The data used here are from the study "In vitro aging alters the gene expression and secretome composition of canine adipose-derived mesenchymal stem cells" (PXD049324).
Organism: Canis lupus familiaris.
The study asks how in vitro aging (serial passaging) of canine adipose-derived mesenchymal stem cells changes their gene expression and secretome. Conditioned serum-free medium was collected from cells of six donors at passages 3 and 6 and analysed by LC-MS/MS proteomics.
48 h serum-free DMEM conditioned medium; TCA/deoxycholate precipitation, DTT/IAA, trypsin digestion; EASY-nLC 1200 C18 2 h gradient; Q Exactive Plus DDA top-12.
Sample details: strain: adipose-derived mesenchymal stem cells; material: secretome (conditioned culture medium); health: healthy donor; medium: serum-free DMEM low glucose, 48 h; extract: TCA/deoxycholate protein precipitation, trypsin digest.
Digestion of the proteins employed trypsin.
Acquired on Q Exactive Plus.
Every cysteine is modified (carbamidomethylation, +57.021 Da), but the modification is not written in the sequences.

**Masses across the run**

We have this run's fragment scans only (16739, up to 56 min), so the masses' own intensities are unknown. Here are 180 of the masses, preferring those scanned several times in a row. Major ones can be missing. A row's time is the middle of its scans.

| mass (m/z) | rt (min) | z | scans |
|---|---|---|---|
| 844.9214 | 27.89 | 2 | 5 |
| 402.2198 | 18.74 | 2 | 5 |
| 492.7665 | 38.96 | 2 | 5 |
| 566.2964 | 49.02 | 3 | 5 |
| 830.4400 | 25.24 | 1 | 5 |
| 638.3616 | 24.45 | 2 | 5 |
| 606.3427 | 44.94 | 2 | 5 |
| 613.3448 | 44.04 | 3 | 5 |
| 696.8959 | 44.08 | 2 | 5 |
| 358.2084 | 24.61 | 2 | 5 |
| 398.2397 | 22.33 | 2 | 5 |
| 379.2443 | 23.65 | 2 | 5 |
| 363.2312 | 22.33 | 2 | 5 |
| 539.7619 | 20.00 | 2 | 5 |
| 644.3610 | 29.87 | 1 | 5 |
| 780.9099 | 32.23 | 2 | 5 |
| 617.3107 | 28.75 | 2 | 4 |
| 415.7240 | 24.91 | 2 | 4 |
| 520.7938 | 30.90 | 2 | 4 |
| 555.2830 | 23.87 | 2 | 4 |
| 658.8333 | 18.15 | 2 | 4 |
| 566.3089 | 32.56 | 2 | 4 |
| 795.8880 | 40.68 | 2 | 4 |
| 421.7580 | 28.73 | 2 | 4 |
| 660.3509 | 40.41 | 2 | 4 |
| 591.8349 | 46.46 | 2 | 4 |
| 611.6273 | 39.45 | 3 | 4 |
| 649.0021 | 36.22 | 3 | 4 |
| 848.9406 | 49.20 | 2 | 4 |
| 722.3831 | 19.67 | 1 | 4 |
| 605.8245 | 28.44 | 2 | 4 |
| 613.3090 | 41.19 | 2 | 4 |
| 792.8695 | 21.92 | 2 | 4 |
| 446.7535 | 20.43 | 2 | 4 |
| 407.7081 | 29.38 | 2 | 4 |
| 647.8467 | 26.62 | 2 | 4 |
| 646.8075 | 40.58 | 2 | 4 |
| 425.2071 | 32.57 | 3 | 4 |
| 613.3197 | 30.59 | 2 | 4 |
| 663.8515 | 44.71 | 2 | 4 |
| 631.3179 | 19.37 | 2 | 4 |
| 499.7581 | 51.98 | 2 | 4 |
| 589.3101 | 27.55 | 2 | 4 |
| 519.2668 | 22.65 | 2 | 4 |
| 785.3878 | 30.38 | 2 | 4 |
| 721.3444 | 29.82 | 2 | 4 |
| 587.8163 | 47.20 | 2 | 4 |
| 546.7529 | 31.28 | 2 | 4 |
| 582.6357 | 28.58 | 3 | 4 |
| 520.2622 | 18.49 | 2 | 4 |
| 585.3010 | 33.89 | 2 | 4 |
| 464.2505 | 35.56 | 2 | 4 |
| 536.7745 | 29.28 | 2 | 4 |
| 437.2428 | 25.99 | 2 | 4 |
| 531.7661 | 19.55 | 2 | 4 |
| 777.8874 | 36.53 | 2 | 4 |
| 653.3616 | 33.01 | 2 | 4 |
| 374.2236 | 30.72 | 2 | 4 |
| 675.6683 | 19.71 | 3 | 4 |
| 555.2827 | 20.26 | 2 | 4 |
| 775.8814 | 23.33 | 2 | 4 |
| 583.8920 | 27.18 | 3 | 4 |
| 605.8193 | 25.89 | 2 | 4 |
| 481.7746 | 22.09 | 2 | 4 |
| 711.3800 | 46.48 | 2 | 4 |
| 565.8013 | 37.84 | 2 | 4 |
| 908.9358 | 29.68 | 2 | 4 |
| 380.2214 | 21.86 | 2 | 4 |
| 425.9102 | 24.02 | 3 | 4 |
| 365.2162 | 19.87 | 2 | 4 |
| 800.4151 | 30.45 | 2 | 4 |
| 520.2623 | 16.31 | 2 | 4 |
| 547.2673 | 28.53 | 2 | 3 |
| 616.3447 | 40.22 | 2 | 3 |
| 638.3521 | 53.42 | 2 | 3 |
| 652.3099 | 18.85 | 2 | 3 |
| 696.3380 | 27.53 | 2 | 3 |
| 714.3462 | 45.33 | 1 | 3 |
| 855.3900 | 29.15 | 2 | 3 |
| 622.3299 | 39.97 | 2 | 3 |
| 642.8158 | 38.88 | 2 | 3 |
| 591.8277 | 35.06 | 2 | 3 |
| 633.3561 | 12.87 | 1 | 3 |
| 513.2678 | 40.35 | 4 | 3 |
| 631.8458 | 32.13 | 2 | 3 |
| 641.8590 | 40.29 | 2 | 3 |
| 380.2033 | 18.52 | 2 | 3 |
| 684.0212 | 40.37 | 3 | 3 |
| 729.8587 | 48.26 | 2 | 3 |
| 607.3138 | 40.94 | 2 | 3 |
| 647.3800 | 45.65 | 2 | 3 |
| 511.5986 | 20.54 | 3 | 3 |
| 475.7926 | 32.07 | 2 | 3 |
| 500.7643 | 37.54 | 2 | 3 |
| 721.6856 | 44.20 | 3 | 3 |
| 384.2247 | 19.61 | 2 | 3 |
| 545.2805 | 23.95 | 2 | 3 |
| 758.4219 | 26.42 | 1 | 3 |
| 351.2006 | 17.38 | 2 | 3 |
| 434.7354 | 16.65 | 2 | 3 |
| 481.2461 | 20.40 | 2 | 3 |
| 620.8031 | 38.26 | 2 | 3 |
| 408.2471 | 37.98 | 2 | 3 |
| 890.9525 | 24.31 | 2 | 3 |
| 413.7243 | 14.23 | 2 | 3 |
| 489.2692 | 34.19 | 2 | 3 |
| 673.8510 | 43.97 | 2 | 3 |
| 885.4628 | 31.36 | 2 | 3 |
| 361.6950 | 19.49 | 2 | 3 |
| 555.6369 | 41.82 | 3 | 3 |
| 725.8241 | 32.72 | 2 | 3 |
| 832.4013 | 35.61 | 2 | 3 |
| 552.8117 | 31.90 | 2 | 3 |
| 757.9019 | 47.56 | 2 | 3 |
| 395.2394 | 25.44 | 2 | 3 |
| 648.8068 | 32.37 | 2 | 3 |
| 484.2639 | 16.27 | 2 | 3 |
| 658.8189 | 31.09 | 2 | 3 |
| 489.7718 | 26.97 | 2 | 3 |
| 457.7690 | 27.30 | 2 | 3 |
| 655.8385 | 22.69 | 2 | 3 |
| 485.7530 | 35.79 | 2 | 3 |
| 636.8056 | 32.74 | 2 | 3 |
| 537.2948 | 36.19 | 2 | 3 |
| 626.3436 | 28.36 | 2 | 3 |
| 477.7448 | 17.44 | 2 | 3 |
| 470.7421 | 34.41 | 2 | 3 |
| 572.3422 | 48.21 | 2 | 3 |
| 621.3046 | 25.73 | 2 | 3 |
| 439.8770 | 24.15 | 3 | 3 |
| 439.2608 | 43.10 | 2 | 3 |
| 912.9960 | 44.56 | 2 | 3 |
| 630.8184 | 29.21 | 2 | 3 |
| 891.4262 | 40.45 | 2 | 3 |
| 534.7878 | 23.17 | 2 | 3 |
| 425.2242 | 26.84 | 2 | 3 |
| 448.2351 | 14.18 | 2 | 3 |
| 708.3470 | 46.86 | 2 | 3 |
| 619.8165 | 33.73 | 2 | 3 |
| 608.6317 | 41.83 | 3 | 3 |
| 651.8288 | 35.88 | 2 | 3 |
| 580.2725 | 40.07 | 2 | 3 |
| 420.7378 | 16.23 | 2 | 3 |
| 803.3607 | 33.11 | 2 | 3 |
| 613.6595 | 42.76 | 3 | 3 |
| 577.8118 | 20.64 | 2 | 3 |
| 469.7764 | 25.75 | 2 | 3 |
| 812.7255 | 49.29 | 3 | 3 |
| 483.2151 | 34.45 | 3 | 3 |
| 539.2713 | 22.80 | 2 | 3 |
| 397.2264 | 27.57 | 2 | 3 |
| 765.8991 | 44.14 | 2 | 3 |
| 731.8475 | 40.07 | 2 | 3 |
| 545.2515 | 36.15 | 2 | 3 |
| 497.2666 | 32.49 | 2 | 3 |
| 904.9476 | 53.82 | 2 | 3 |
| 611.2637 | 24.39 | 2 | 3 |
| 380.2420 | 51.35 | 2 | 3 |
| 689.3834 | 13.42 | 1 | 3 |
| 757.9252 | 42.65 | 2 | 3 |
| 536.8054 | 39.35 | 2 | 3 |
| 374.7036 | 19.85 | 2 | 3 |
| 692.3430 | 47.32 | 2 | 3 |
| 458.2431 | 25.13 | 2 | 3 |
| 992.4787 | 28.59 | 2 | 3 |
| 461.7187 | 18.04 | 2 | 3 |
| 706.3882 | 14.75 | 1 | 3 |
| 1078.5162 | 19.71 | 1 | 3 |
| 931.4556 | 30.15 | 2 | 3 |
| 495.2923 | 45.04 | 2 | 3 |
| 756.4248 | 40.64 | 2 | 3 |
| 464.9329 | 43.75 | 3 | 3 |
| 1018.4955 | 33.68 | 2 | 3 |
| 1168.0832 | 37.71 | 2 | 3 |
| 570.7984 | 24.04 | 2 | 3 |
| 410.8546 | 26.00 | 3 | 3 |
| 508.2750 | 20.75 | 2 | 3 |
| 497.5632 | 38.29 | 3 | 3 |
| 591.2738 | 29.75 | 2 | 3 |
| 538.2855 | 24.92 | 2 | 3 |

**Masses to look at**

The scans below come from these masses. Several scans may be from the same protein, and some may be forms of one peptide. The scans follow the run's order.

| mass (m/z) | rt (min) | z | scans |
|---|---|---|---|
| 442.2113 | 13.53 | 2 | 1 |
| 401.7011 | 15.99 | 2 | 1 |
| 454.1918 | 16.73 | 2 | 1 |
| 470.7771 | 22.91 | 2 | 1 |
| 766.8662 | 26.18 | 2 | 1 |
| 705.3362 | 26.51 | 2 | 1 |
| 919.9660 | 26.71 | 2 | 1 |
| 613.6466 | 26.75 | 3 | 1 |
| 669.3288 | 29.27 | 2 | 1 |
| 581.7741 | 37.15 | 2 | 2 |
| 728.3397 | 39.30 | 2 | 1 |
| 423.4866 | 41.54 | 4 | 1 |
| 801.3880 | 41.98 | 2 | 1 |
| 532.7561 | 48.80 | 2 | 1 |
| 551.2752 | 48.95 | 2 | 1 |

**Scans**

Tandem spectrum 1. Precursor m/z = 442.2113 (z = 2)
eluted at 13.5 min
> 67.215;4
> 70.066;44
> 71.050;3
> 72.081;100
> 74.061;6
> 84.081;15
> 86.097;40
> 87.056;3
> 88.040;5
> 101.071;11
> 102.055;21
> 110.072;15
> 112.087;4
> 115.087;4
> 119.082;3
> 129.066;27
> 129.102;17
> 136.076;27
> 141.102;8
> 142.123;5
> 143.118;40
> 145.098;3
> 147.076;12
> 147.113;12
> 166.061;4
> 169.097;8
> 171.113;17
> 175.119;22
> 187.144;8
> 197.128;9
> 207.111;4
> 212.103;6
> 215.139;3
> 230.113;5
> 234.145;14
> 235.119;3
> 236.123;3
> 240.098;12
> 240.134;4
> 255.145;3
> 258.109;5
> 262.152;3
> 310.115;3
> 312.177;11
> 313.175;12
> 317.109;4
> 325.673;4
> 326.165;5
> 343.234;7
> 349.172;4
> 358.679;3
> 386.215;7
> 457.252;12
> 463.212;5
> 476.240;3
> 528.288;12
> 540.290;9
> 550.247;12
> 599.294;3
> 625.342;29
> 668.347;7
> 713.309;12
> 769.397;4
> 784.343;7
Assignment: VAYSNDSK
Probability: 0.99
From: Hyaluronan and proteoglycan link protein 3 (MFGE8, A0A8P0P7S2)
Annotated peaks: [(72.081, "immonium V"), (84.081, "immonium K-NH3"), (87.056, "immonium N"), (88.040, "immonium D"), (129.102, "y1-H2O"), (136.076, "immonium Y"), (143.118, "a2"), (147.113, "y1"), (171.113, "b2"), (234.145, "y2"), (317.109, "int. SND"), (349.172, "y3"), (463.212, "y4"), (550.247, "y5"), (713.309, "y6"), (784.343, "y7")]
Probable co-eluting peptide: EQPAAGGPR, charge 2, m/z 441.72; its peaks: y1 175.119, b2 258.109, y4 386.215, y5 457.252, y6 528.288, y7 625.342

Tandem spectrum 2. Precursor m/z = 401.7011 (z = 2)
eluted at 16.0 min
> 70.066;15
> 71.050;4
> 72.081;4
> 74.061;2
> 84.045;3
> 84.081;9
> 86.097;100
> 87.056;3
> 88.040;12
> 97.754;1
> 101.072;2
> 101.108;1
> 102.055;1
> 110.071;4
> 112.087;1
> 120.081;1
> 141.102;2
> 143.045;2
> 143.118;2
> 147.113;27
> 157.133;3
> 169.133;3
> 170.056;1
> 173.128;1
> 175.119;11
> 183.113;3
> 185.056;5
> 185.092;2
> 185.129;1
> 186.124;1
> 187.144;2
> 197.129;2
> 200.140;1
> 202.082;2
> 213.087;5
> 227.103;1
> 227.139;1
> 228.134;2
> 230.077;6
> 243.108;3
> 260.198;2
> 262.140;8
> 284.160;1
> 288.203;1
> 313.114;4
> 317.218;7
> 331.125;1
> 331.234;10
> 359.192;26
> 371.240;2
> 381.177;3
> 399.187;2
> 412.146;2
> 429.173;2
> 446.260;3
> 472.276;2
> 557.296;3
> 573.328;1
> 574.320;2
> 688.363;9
Assignment: DNTIPDK
Probability: 0.95
From: Hyaluronan and proteoglycan link protein 3 (MFGE8, A0A8P0P7S2)
Annotated peaks: [(70.066, "immonium P"), (74.061, "immonium T"), (84.081, "immonium K-NH3"), (86.097, "immonium L/I"), (87.056, "immonium N"), (88.040, "a1"), (101.108, "immonium K"), (147.113, "y1"), (185.092, "int. PD-CO"), (202.082, "a2"), (213.087, "int. PD"), (230.077, "b2"), (262.140, "y2"), (313.114, "b3-H2O"), (331.125, "b3"), (359.192, "y3"), (472.276, "y4"), (573.328, "y5")]

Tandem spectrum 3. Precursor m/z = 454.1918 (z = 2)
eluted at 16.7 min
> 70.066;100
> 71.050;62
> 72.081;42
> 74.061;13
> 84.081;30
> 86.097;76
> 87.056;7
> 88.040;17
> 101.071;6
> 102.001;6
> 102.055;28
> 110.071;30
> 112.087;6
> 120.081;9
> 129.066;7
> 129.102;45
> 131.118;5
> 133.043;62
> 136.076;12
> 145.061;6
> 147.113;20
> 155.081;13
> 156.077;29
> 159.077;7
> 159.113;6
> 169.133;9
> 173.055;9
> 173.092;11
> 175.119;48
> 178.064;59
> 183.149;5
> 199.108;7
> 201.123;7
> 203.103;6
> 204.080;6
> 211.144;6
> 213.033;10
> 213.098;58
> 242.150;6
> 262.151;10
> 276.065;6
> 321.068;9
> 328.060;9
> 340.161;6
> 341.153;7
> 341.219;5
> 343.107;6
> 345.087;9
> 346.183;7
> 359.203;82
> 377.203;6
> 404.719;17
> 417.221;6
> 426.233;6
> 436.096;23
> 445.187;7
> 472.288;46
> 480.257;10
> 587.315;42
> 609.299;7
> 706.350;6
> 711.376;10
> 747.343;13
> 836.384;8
Assignment: CCDIPSR
Probability: 0.99
From: Collagen alpha-1(XII) chain (COL12A1, A0A8I3NL35)
Annotated peaks: [(70.066, "immonium P"), (86.097, "immonium L/I"), (88.040, "immonium D"), (112.087, "immonium R-NH3"), (133.043, "a1"), (175.119, "y1"), (183.149, "int. IP-CO"), (211.144, "int. IP"), (262.151, "y2"), (276.065, "int. CD"), (321.068, "b2"), (359.203, "y3"), (436.096, "b3"), (445.187, "precursor-H2O++"), (472.288, "y4"), (587.315, "y5"), (747.343, "y6")]

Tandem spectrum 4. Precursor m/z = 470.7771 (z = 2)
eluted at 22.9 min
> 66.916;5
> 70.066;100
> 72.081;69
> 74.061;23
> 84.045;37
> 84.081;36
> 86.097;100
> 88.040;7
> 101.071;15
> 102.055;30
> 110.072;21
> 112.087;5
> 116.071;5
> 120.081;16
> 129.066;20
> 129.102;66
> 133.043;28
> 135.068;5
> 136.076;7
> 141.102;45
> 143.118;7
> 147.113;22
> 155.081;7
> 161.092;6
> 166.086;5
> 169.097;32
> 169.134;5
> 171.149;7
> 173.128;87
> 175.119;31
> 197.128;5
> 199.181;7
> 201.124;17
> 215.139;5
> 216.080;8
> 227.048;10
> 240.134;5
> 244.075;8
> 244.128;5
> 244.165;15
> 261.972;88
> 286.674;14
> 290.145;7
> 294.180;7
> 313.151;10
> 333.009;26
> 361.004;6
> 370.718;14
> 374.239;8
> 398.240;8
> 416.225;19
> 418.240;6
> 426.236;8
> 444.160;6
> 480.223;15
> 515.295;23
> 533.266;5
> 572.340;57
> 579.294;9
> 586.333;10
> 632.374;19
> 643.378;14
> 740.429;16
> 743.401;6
Assignment: TVPAPTNLK
Probability: 0.99
From: Collagen alpha-1(XII) chain (COL12A1, A0A8I3NL35)
Annotated peaks: [(70.066, "immonium P"), (72.081, "immonium V"), (74.061, "a1"), (84.081, "immonium K-NH3"), (86.097, "immonium L/I"), (129.102, "y1-H2O"), (141.102, "int. PA-CO"), (147.113, "y1"), (169.097, "int. PA"), (169.134, "int. VP-CO"), (173.128, "a2"), (197.128, "int. VP"), (201.124, "b2"), (286.674, "y5++"), (313.151, "int. PTN"), (370.718, "y7++"), (374.239, "y3"), (426.236, "int. PTNL"), (572.340, "y5"), (643.378, "y6"), (740.429, "y7")]

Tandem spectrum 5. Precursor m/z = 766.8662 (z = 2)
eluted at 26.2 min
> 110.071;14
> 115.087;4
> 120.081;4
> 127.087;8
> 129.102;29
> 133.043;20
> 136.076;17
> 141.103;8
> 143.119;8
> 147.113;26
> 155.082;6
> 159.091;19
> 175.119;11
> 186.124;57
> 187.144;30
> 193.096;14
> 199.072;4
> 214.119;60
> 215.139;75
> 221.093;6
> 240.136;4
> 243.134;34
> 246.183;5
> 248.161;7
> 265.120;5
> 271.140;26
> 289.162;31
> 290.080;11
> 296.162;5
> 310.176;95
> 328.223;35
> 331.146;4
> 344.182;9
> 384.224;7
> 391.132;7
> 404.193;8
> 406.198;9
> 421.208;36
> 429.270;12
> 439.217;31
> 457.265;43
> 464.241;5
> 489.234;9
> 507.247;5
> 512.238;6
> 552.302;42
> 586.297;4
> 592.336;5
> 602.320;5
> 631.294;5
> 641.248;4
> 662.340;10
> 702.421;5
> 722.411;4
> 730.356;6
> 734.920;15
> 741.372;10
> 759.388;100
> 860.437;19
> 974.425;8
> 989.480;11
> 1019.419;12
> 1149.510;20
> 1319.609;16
Assignment: NVGLCETPPTSETK
Probability: 0.99
From: UBX domain-containing protein 4 (UBXN4, A0A8C0SKX6)
Annotated peaks: [(129.102, "y1-H2O"), (133.043, "immonium C(cam)"), (147.113, "y1"), (186.124, "a2"), (214.119, "b2"), (248.161, "y2"), (271.140, "b3"), (296.162, "int. TPP"), (331.146, "int. GLC"), (384.224, "b4"), (391.132, "int. CET"), (512.238, "int. PPTSE"), (662.340, "y6"), (741.372, "y7-H2O"), (759.388, "y7"), (860.437, "y8"), (989.480, "y9"), (1149.510, "y10"), (1319.609, "y12")]

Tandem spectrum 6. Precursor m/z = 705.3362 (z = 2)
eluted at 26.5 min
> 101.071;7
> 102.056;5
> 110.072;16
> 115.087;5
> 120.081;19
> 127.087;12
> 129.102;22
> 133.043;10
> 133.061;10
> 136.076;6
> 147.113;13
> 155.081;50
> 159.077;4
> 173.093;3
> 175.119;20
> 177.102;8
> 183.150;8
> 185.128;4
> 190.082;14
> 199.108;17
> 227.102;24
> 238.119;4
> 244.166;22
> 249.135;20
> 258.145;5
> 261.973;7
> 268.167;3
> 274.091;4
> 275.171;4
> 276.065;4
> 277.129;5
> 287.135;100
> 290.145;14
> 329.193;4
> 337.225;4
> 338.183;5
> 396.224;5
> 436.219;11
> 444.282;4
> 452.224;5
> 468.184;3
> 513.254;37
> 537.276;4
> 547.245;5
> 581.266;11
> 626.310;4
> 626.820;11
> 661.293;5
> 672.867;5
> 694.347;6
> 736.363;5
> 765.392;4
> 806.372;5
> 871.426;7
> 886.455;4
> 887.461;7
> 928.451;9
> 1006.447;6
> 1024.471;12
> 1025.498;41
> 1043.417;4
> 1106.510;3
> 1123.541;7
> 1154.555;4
Assignment: GTPEPGPLNAADDR
Probability: 0.99
From: Aspartyl aminopeptidase (A0A8C0MZN3)
Annotated peaks: [(102.056, "immonium E"), (159.077, "b2"), (175.119, "y1"), (238.119, "b3-H2O"), (268.167, "int. GPL"), (290.145, "y2"), (396.224, "int. PLNA"), (436.219, "y8++"), (513.254, "y10++"), (547.245, "y5"), (626.310, "y12++"), (661.293, "y6"), (871.426, "y8"), (928.451, "y9"), (1025.498, "y10"), (1154.555, "y11")]

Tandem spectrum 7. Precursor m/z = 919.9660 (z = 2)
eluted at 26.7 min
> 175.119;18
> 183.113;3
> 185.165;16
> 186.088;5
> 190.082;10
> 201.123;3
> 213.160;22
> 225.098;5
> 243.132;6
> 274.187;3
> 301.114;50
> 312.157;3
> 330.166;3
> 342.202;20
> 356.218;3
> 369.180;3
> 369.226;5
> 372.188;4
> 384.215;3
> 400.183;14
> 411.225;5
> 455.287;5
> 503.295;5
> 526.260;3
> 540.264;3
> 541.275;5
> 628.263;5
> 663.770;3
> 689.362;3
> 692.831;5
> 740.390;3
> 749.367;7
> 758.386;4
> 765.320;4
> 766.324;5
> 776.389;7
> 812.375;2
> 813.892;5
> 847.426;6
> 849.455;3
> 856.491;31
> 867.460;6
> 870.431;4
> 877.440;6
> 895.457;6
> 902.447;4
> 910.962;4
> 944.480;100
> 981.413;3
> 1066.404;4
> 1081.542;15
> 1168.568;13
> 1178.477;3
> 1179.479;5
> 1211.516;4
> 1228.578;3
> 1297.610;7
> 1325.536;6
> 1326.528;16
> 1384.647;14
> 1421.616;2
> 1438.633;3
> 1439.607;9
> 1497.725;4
Assignment: VLELSESHPASGEQTVR
Probability: 0.99
From: Platelet-derived growth factor receptor beta (PDGFRB, Q6QNF3)
Annotated peaks: [(175.119, "y1"), (183.113, "int. LS-H2O"), (185.165, "a2"), (201.123, "int. LS"), (213.160, "b2"), (225.098, "int. SH"), (243.132, "int. LE"), (274.187, "y2"), (312.157, "int. ELS-H2O"), (330.166, "int. ELS"), (342.202, "b3"), (356.218, "int. LEL"), (455.287, "b4"), (503.295, "y4"), (541.275, "y10++"), (689.362, "y6"), (692.831, "y13++"), (740.390, "b7-H2O"), (749.367, "y14++"), (758.386, "b7"), (776.389, "y7"), (813.892, "y15++"), (847.426, "y8"), (867.460, "a8"), (870.431, "y16++"), (877.440, "b8-H2O"), (895.457, "b8"), (910.962, "precursor-H2O++"), (944.480, "y9"), (1081.542, "y10"), (1168.568, "y11"), (1297.610, "y12"), (1384.647, "y13"), (1497.725, "y14")]

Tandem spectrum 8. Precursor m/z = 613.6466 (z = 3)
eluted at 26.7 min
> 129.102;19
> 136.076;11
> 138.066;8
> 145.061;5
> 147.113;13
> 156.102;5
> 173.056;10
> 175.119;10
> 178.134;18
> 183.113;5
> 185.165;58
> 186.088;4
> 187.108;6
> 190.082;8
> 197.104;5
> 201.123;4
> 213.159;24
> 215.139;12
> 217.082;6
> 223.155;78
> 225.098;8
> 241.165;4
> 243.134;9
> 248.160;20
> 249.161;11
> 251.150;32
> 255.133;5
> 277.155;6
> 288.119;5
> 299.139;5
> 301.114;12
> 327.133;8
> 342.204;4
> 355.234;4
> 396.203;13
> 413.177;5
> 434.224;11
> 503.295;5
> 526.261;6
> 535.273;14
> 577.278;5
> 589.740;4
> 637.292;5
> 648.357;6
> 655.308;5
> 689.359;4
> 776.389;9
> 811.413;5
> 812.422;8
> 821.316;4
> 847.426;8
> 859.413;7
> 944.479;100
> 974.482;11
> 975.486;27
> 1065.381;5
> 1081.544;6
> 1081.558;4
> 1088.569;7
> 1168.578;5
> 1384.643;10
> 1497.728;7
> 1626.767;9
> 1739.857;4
The same neutral mass as scan 7, at another charge and at about the same time. Recurring here: that scan's y6, y7, y8, y9, y10, y11, y13 and y14.
Assignment: VLELSESHPASGEQTVR
Probability: 0.99
From: Platelet-derived growth factor receptor beta (PDGFRB, Q6QNF3)
Annotated peaks: [(175.119, "y1"), (185.165, "a2"), (213.159, "b2"), (342.204, "b3"), (503.295, "y4"), (689.359, "y6"), (776.389, "y7"), (847.426, "y8"), (944.479, "y9"), (1081.544, "y10"), (1168.578, "y11"), (1384.643, "y13"), (1497.728, "y14"), (1626.767, "y15"), (1739.857, "y16")]

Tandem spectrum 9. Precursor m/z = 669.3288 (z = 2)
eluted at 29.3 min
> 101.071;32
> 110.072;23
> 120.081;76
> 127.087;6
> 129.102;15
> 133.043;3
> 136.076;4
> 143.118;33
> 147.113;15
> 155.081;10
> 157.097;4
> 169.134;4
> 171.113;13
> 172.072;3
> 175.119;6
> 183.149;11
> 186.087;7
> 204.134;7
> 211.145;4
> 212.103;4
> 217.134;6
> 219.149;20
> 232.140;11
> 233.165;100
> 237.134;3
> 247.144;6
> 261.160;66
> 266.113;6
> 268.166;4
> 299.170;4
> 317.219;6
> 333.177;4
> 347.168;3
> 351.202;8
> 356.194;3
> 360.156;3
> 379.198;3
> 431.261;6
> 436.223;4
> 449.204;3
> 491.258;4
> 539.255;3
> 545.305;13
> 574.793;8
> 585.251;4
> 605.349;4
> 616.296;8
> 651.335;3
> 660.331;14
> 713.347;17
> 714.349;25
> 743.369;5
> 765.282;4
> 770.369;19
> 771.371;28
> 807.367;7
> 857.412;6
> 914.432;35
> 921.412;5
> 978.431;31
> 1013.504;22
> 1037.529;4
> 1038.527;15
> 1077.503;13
Assignment: IFVGNM(ox)DNNGLK
Probability: 0.99
From: Hyaluronan and proteoglycan link protein 3 (MFGE8, A0A8P0P7S2)
Annotated peaks: [(120.081, "immonium F"), (129.102, "y1-H2O"), (143.118, "int. GL-CO"), (147.113, "y1"), (157.097, "int. VG"), (171.113, "int. GL"), (172.072, "int. GN"), (219.149, "int. FV-CO"), (233.165, "a2"), (247.144, "int. FV"), (261.160, "b2"), (317.219, "y3"), (431.261, "y4"), (539.255, "y10++"), (545.305, "y5"), (660.331, "y6"), (743.369, "y7-CH4SO"), (807.367, "y7"), (857.412, "y8-CH4SO"), (914.432, "y9-CH4SO"), (921.412, "y8"), (978.431, "y9"), (1013.504, "y10-CH4SO"), (1077.503, "y10")]

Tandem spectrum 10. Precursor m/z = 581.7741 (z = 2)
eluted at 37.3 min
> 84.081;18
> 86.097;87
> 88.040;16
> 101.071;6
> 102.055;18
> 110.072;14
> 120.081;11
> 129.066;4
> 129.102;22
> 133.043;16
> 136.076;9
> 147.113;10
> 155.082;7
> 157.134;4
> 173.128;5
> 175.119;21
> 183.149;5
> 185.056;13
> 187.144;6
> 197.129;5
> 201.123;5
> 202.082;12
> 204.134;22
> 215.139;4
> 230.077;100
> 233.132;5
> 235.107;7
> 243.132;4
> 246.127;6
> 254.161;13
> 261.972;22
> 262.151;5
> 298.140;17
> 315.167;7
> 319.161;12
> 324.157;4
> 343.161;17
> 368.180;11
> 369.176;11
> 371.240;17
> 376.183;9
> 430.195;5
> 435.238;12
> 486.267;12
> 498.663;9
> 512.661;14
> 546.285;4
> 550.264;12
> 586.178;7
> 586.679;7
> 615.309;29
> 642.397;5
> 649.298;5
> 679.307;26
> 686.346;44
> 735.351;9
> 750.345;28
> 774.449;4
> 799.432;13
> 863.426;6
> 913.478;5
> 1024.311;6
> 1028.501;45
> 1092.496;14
Assignment: unidentified

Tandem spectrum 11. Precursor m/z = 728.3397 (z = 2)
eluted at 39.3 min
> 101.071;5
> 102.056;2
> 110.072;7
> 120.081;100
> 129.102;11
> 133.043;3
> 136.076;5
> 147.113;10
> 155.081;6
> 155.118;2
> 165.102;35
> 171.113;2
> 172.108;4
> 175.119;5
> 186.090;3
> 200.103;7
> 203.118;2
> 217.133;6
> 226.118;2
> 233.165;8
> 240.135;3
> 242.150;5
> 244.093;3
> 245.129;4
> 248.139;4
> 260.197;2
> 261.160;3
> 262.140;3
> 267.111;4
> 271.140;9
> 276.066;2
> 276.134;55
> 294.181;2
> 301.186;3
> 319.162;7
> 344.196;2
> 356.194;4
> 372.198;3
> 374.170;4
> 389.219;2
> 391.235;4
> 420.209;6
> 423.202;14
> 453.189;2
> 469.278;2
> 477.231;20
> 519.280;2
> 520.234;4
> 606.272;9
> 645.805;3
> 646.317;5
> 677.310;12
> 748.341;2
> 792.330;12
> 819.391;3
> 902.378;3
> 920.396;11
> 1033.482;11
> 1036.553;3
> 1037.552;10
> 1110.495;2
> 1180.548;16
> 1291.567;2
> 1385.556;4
Assignment: FQFIQDAEGTGDK
Probability: 0.99
From: Hyaluronan and proteoglycan link protein 3 (MFGE8, A0A8P0P7S2)
Annotated peaks: [(101.071, "immonium Q"), (102.056, "immonium E"), (120.081, "immonium F"), (129.102, "y1-H2O"), (147.113, "y1"), (233.165, "int. FI-CO"), (242.150, "int. IQ"), (244.093, "int. QD"), (248.139, "a2"), (261.160, "int. FI"), (262.140, "y2"), (276.134, "b2"), (319.162, "y3"), (389.219, "int. QFI"), (420.209, "y4"), (423.202, "b3"), (477.231, "y5"), (606.272, "y6"), (645.805, "y12-H2O++"), (677.310, "y7"), (792.330, "y8"), (902.378, "y9-H2O"), (920.396, "y9"), (1033.482, "y10"), (1180.548, "y11"), (1291.567, "b12-H2O")]

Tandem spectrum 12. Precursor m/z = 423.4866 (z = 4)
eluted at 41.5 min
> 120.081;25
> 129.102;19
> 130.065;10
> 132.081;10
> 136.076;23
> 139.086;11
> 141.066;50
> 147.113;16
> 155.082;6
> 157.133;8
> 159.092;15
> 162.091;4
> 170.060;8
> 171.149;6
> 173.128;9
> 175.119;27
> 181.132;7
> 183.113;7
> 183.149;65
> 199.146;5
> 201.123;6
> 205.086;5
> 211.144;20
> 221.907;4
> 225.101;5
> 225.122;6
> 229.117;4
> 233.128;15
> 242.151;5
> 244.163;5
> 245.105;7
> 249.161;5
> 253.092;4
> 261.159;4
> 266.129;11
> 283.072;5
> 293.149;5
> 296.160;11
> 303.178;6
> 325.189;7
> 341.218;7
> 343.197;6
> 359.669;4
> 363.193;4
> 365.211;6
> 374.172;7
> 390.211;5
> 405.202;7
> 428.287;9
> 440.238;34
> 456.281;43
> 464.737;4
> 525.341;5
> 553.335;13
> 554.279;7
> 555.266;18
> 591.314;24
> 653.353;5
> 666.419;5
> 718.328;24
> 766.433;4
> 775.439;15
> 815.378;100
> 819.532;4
Assignment: KVDIPLPIPYDHQR
Probability: 0.99
From: Platelet-derived growth factor receptor beta (PDGFRB, Q6QNF3)
Annotated peaks: [(136.076, "immonium Y"), (175.119, "y1"), (201.123, "int. DI-CO"), (211.144, "b2-NH3"), (229.117, "int. DI"), (253.092, "int. DH"), (303.178, "y2"), (325.189, "b3-H2O"), (343.197, "b3"), (359.669, "y5++"), (428.287, "a4"), (440.238, "y3"), (456.281, "b4"), (464.737, "y7++"), (525.341, "a5"), (553.335, "b5"), (555.266, "y4"), (666.419, "b6"), (718.328, "y5"), (815.378, "y6")]

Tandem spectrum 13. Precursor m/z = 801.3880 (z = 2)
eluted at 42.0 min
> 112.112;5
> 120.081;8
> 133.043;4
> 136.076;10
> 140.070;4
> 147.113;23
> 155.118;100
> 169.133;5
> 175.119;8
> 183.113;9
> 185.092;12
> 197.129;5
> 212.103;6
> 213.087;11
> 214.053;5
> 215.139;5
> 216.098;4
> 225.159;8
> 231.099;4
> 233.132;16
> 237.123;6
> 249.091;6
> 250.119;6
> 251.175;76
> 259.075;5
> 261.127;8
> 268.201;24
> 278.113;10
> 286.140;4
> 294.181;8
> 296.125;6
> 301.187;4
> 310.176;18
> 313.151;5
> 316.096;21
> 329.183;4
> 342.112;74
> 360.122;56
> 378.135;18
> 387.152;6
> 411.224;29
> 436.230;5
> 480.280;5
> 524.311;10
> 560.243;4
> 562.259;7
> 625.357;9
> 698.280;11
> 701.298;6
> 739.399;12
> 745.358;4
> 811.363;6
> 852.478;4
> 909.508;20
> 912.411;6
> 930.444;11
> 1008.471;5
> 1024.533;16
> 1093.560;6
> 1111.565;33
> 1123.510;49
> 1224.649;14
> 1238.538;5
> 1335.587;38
Assignment: ETM(ox)LSDGLNTLTYK
Probability: 0.99
From: Beta-1,4-galactosyltransferase (B4GALT1, A0A8C0MFY9)
Annotated peaks: [(136.076, "immonium Y"), (147.113, "y1"), (213.087, "b2-H2O"), (231.099, "b2"), (286.140, "int. DGL"), (310.176, "y2"), (329.183, "int. LNT"), (360.122, "b3-H2O"), (378.135, "b3"), (411.224, "y3"), (524.311, "y4"), (560.243, "b5-H2O"), (625.357, "y5"), (739.399, "y6"), (852.478, "y7"), (909.508, "y8"), (1024.533, "y9"), (1093.560, "y10-H2O"), (1111.565, "y10"), (1224.649, "y11")]

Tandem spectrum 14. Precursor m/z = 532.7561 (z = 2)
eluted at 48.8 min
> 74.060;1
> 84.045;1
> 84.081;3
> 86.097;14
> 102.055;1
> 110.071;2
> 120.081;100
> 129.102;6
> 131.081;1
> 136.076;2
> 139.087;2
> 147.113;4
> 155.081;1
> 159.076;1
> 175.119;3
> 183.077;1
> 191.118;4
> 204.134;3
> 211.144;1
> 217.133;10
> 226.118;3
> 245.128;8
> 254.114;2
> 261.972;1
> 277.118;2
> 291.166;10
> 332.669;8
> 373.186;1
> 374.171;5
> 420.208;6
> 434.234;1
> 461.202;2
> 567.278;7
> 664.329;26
Assignment: unassigned

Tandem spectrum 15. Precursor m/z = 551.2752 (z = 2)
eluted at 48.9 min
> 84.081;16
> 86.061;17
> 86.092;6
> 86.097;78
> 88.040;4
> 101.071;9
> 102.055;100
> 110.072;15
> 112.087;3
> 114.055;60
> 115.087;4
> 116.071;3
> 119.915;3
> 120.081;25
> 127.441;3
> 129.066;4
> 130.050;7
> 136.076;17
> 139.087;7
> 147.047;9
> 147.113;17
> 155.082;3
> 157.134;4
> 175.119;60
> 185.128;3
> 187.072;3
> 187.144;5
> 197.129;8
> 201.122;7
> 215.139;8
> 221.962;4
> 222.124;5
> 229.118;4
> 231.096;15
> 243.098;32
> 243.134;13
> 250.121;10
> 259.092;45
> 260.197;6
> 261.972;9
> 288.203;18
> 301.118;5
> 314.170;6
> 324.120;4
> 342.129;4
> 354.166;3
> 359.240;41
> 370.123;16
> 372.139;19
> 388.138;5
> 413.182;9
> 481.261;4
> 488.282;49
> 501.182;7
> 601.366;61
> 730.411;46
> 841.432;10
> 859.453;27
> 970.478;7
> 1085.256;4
Assignment: (ac)-AEEELEALR
Probability: 0.99
From: Programmed cell death protein 5 (PDCD5, A0A8C0R9J7)
Annotated peaks: [(86.061, "a1"), (86.097, "immonium L/I"), (102.055, "immonium E"), (112.087, "immonium R-NH3"), (114.055, "b1"), (157.134, "int. AL-CO"), (175.119, "y1"), (185.128, "int. AL"), (215.139, "int. EL-CO"), (231.096, "int. EE-CO"), (243.098, "b2"), (243.134, "int. EL"), (259.092, "int. EE"), (288.203, "y2"), (314.170, "int. LEA"), (359.240, "y3"), (370.123, "int. EEE-H2O"), (372.139, "b3"), (388.138, "int. EEE"), (488.282, "y4"), (501.182, "b4"), (601.366, "y5"), (730.411, "y6"), (859.453, "y7"), (970.478, "y8-H2O")]

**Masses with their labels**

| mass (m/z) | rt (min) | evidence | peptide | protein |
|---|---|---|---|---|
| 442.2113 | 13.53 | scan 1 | VAYSNDSK | MFGE8 |
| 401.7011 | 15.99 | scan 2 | DNTIPDK | MFGE8 |
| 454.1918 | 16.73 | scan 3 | CCDIPSR | COL12A1 |
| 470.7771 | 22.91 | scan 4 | TVPAPTNLK | COL12A1 |
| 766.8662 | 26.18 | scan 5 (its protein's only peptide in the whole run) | NVGLCETPPTSETK | UBXN4 (rests on one peptide) |
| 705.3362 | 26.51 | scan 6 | GTPEPGPLNAADDR | Aspartyl aminopeptidase (A0A8C0MZN3) |
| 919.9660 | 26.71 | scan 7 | VLELSESHPASGEQTVR | PDGFRB |
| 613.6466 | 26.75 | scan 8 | VLELSESHPASGEQTVR | PDGFRB |
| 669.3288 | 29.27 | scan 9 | IFVGNM(ox)DNNGLK | MFGE8 |
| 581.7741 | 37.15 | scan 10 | no label | - |
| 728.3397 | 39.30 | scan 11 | FQFIQDAEGTGDK | MFGE8 |
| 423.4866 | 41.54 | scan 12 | KVDIPLPIPYDHQR | PDGFRB |
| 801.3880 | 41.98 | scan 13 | ETM(ox)LSDGLNTLTYK | B4GALT1 |
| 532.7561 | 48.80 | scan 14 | no label | - |
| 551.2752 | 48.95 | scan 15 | (ac)-AEEELEALR | PDCD5 |

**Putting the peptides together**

- Scans 1, 2, 9 and 11: 4 peptides of Hyaluronan and proteoglycan link protein 3 (MFGE8, A0A8P0P7S2). These scans cover residues 257-281, 327-333 and 410-417 of its 476 residues.
- Scans 3 and 4: 2 peptides of Collagen alpha-1(XII) chain (COL12A1, A0A8I3NL35). These scans cover residues 1655-1663 and 2721-2727 of its 3064 residues.
- Scans 7, 8 and 12: 2 peptides of Platelet-derived growth factor receptor beta (PDGFRB, Q6QNF3). These scans cover residues 164-177 and 419-435 of its 1103 residues.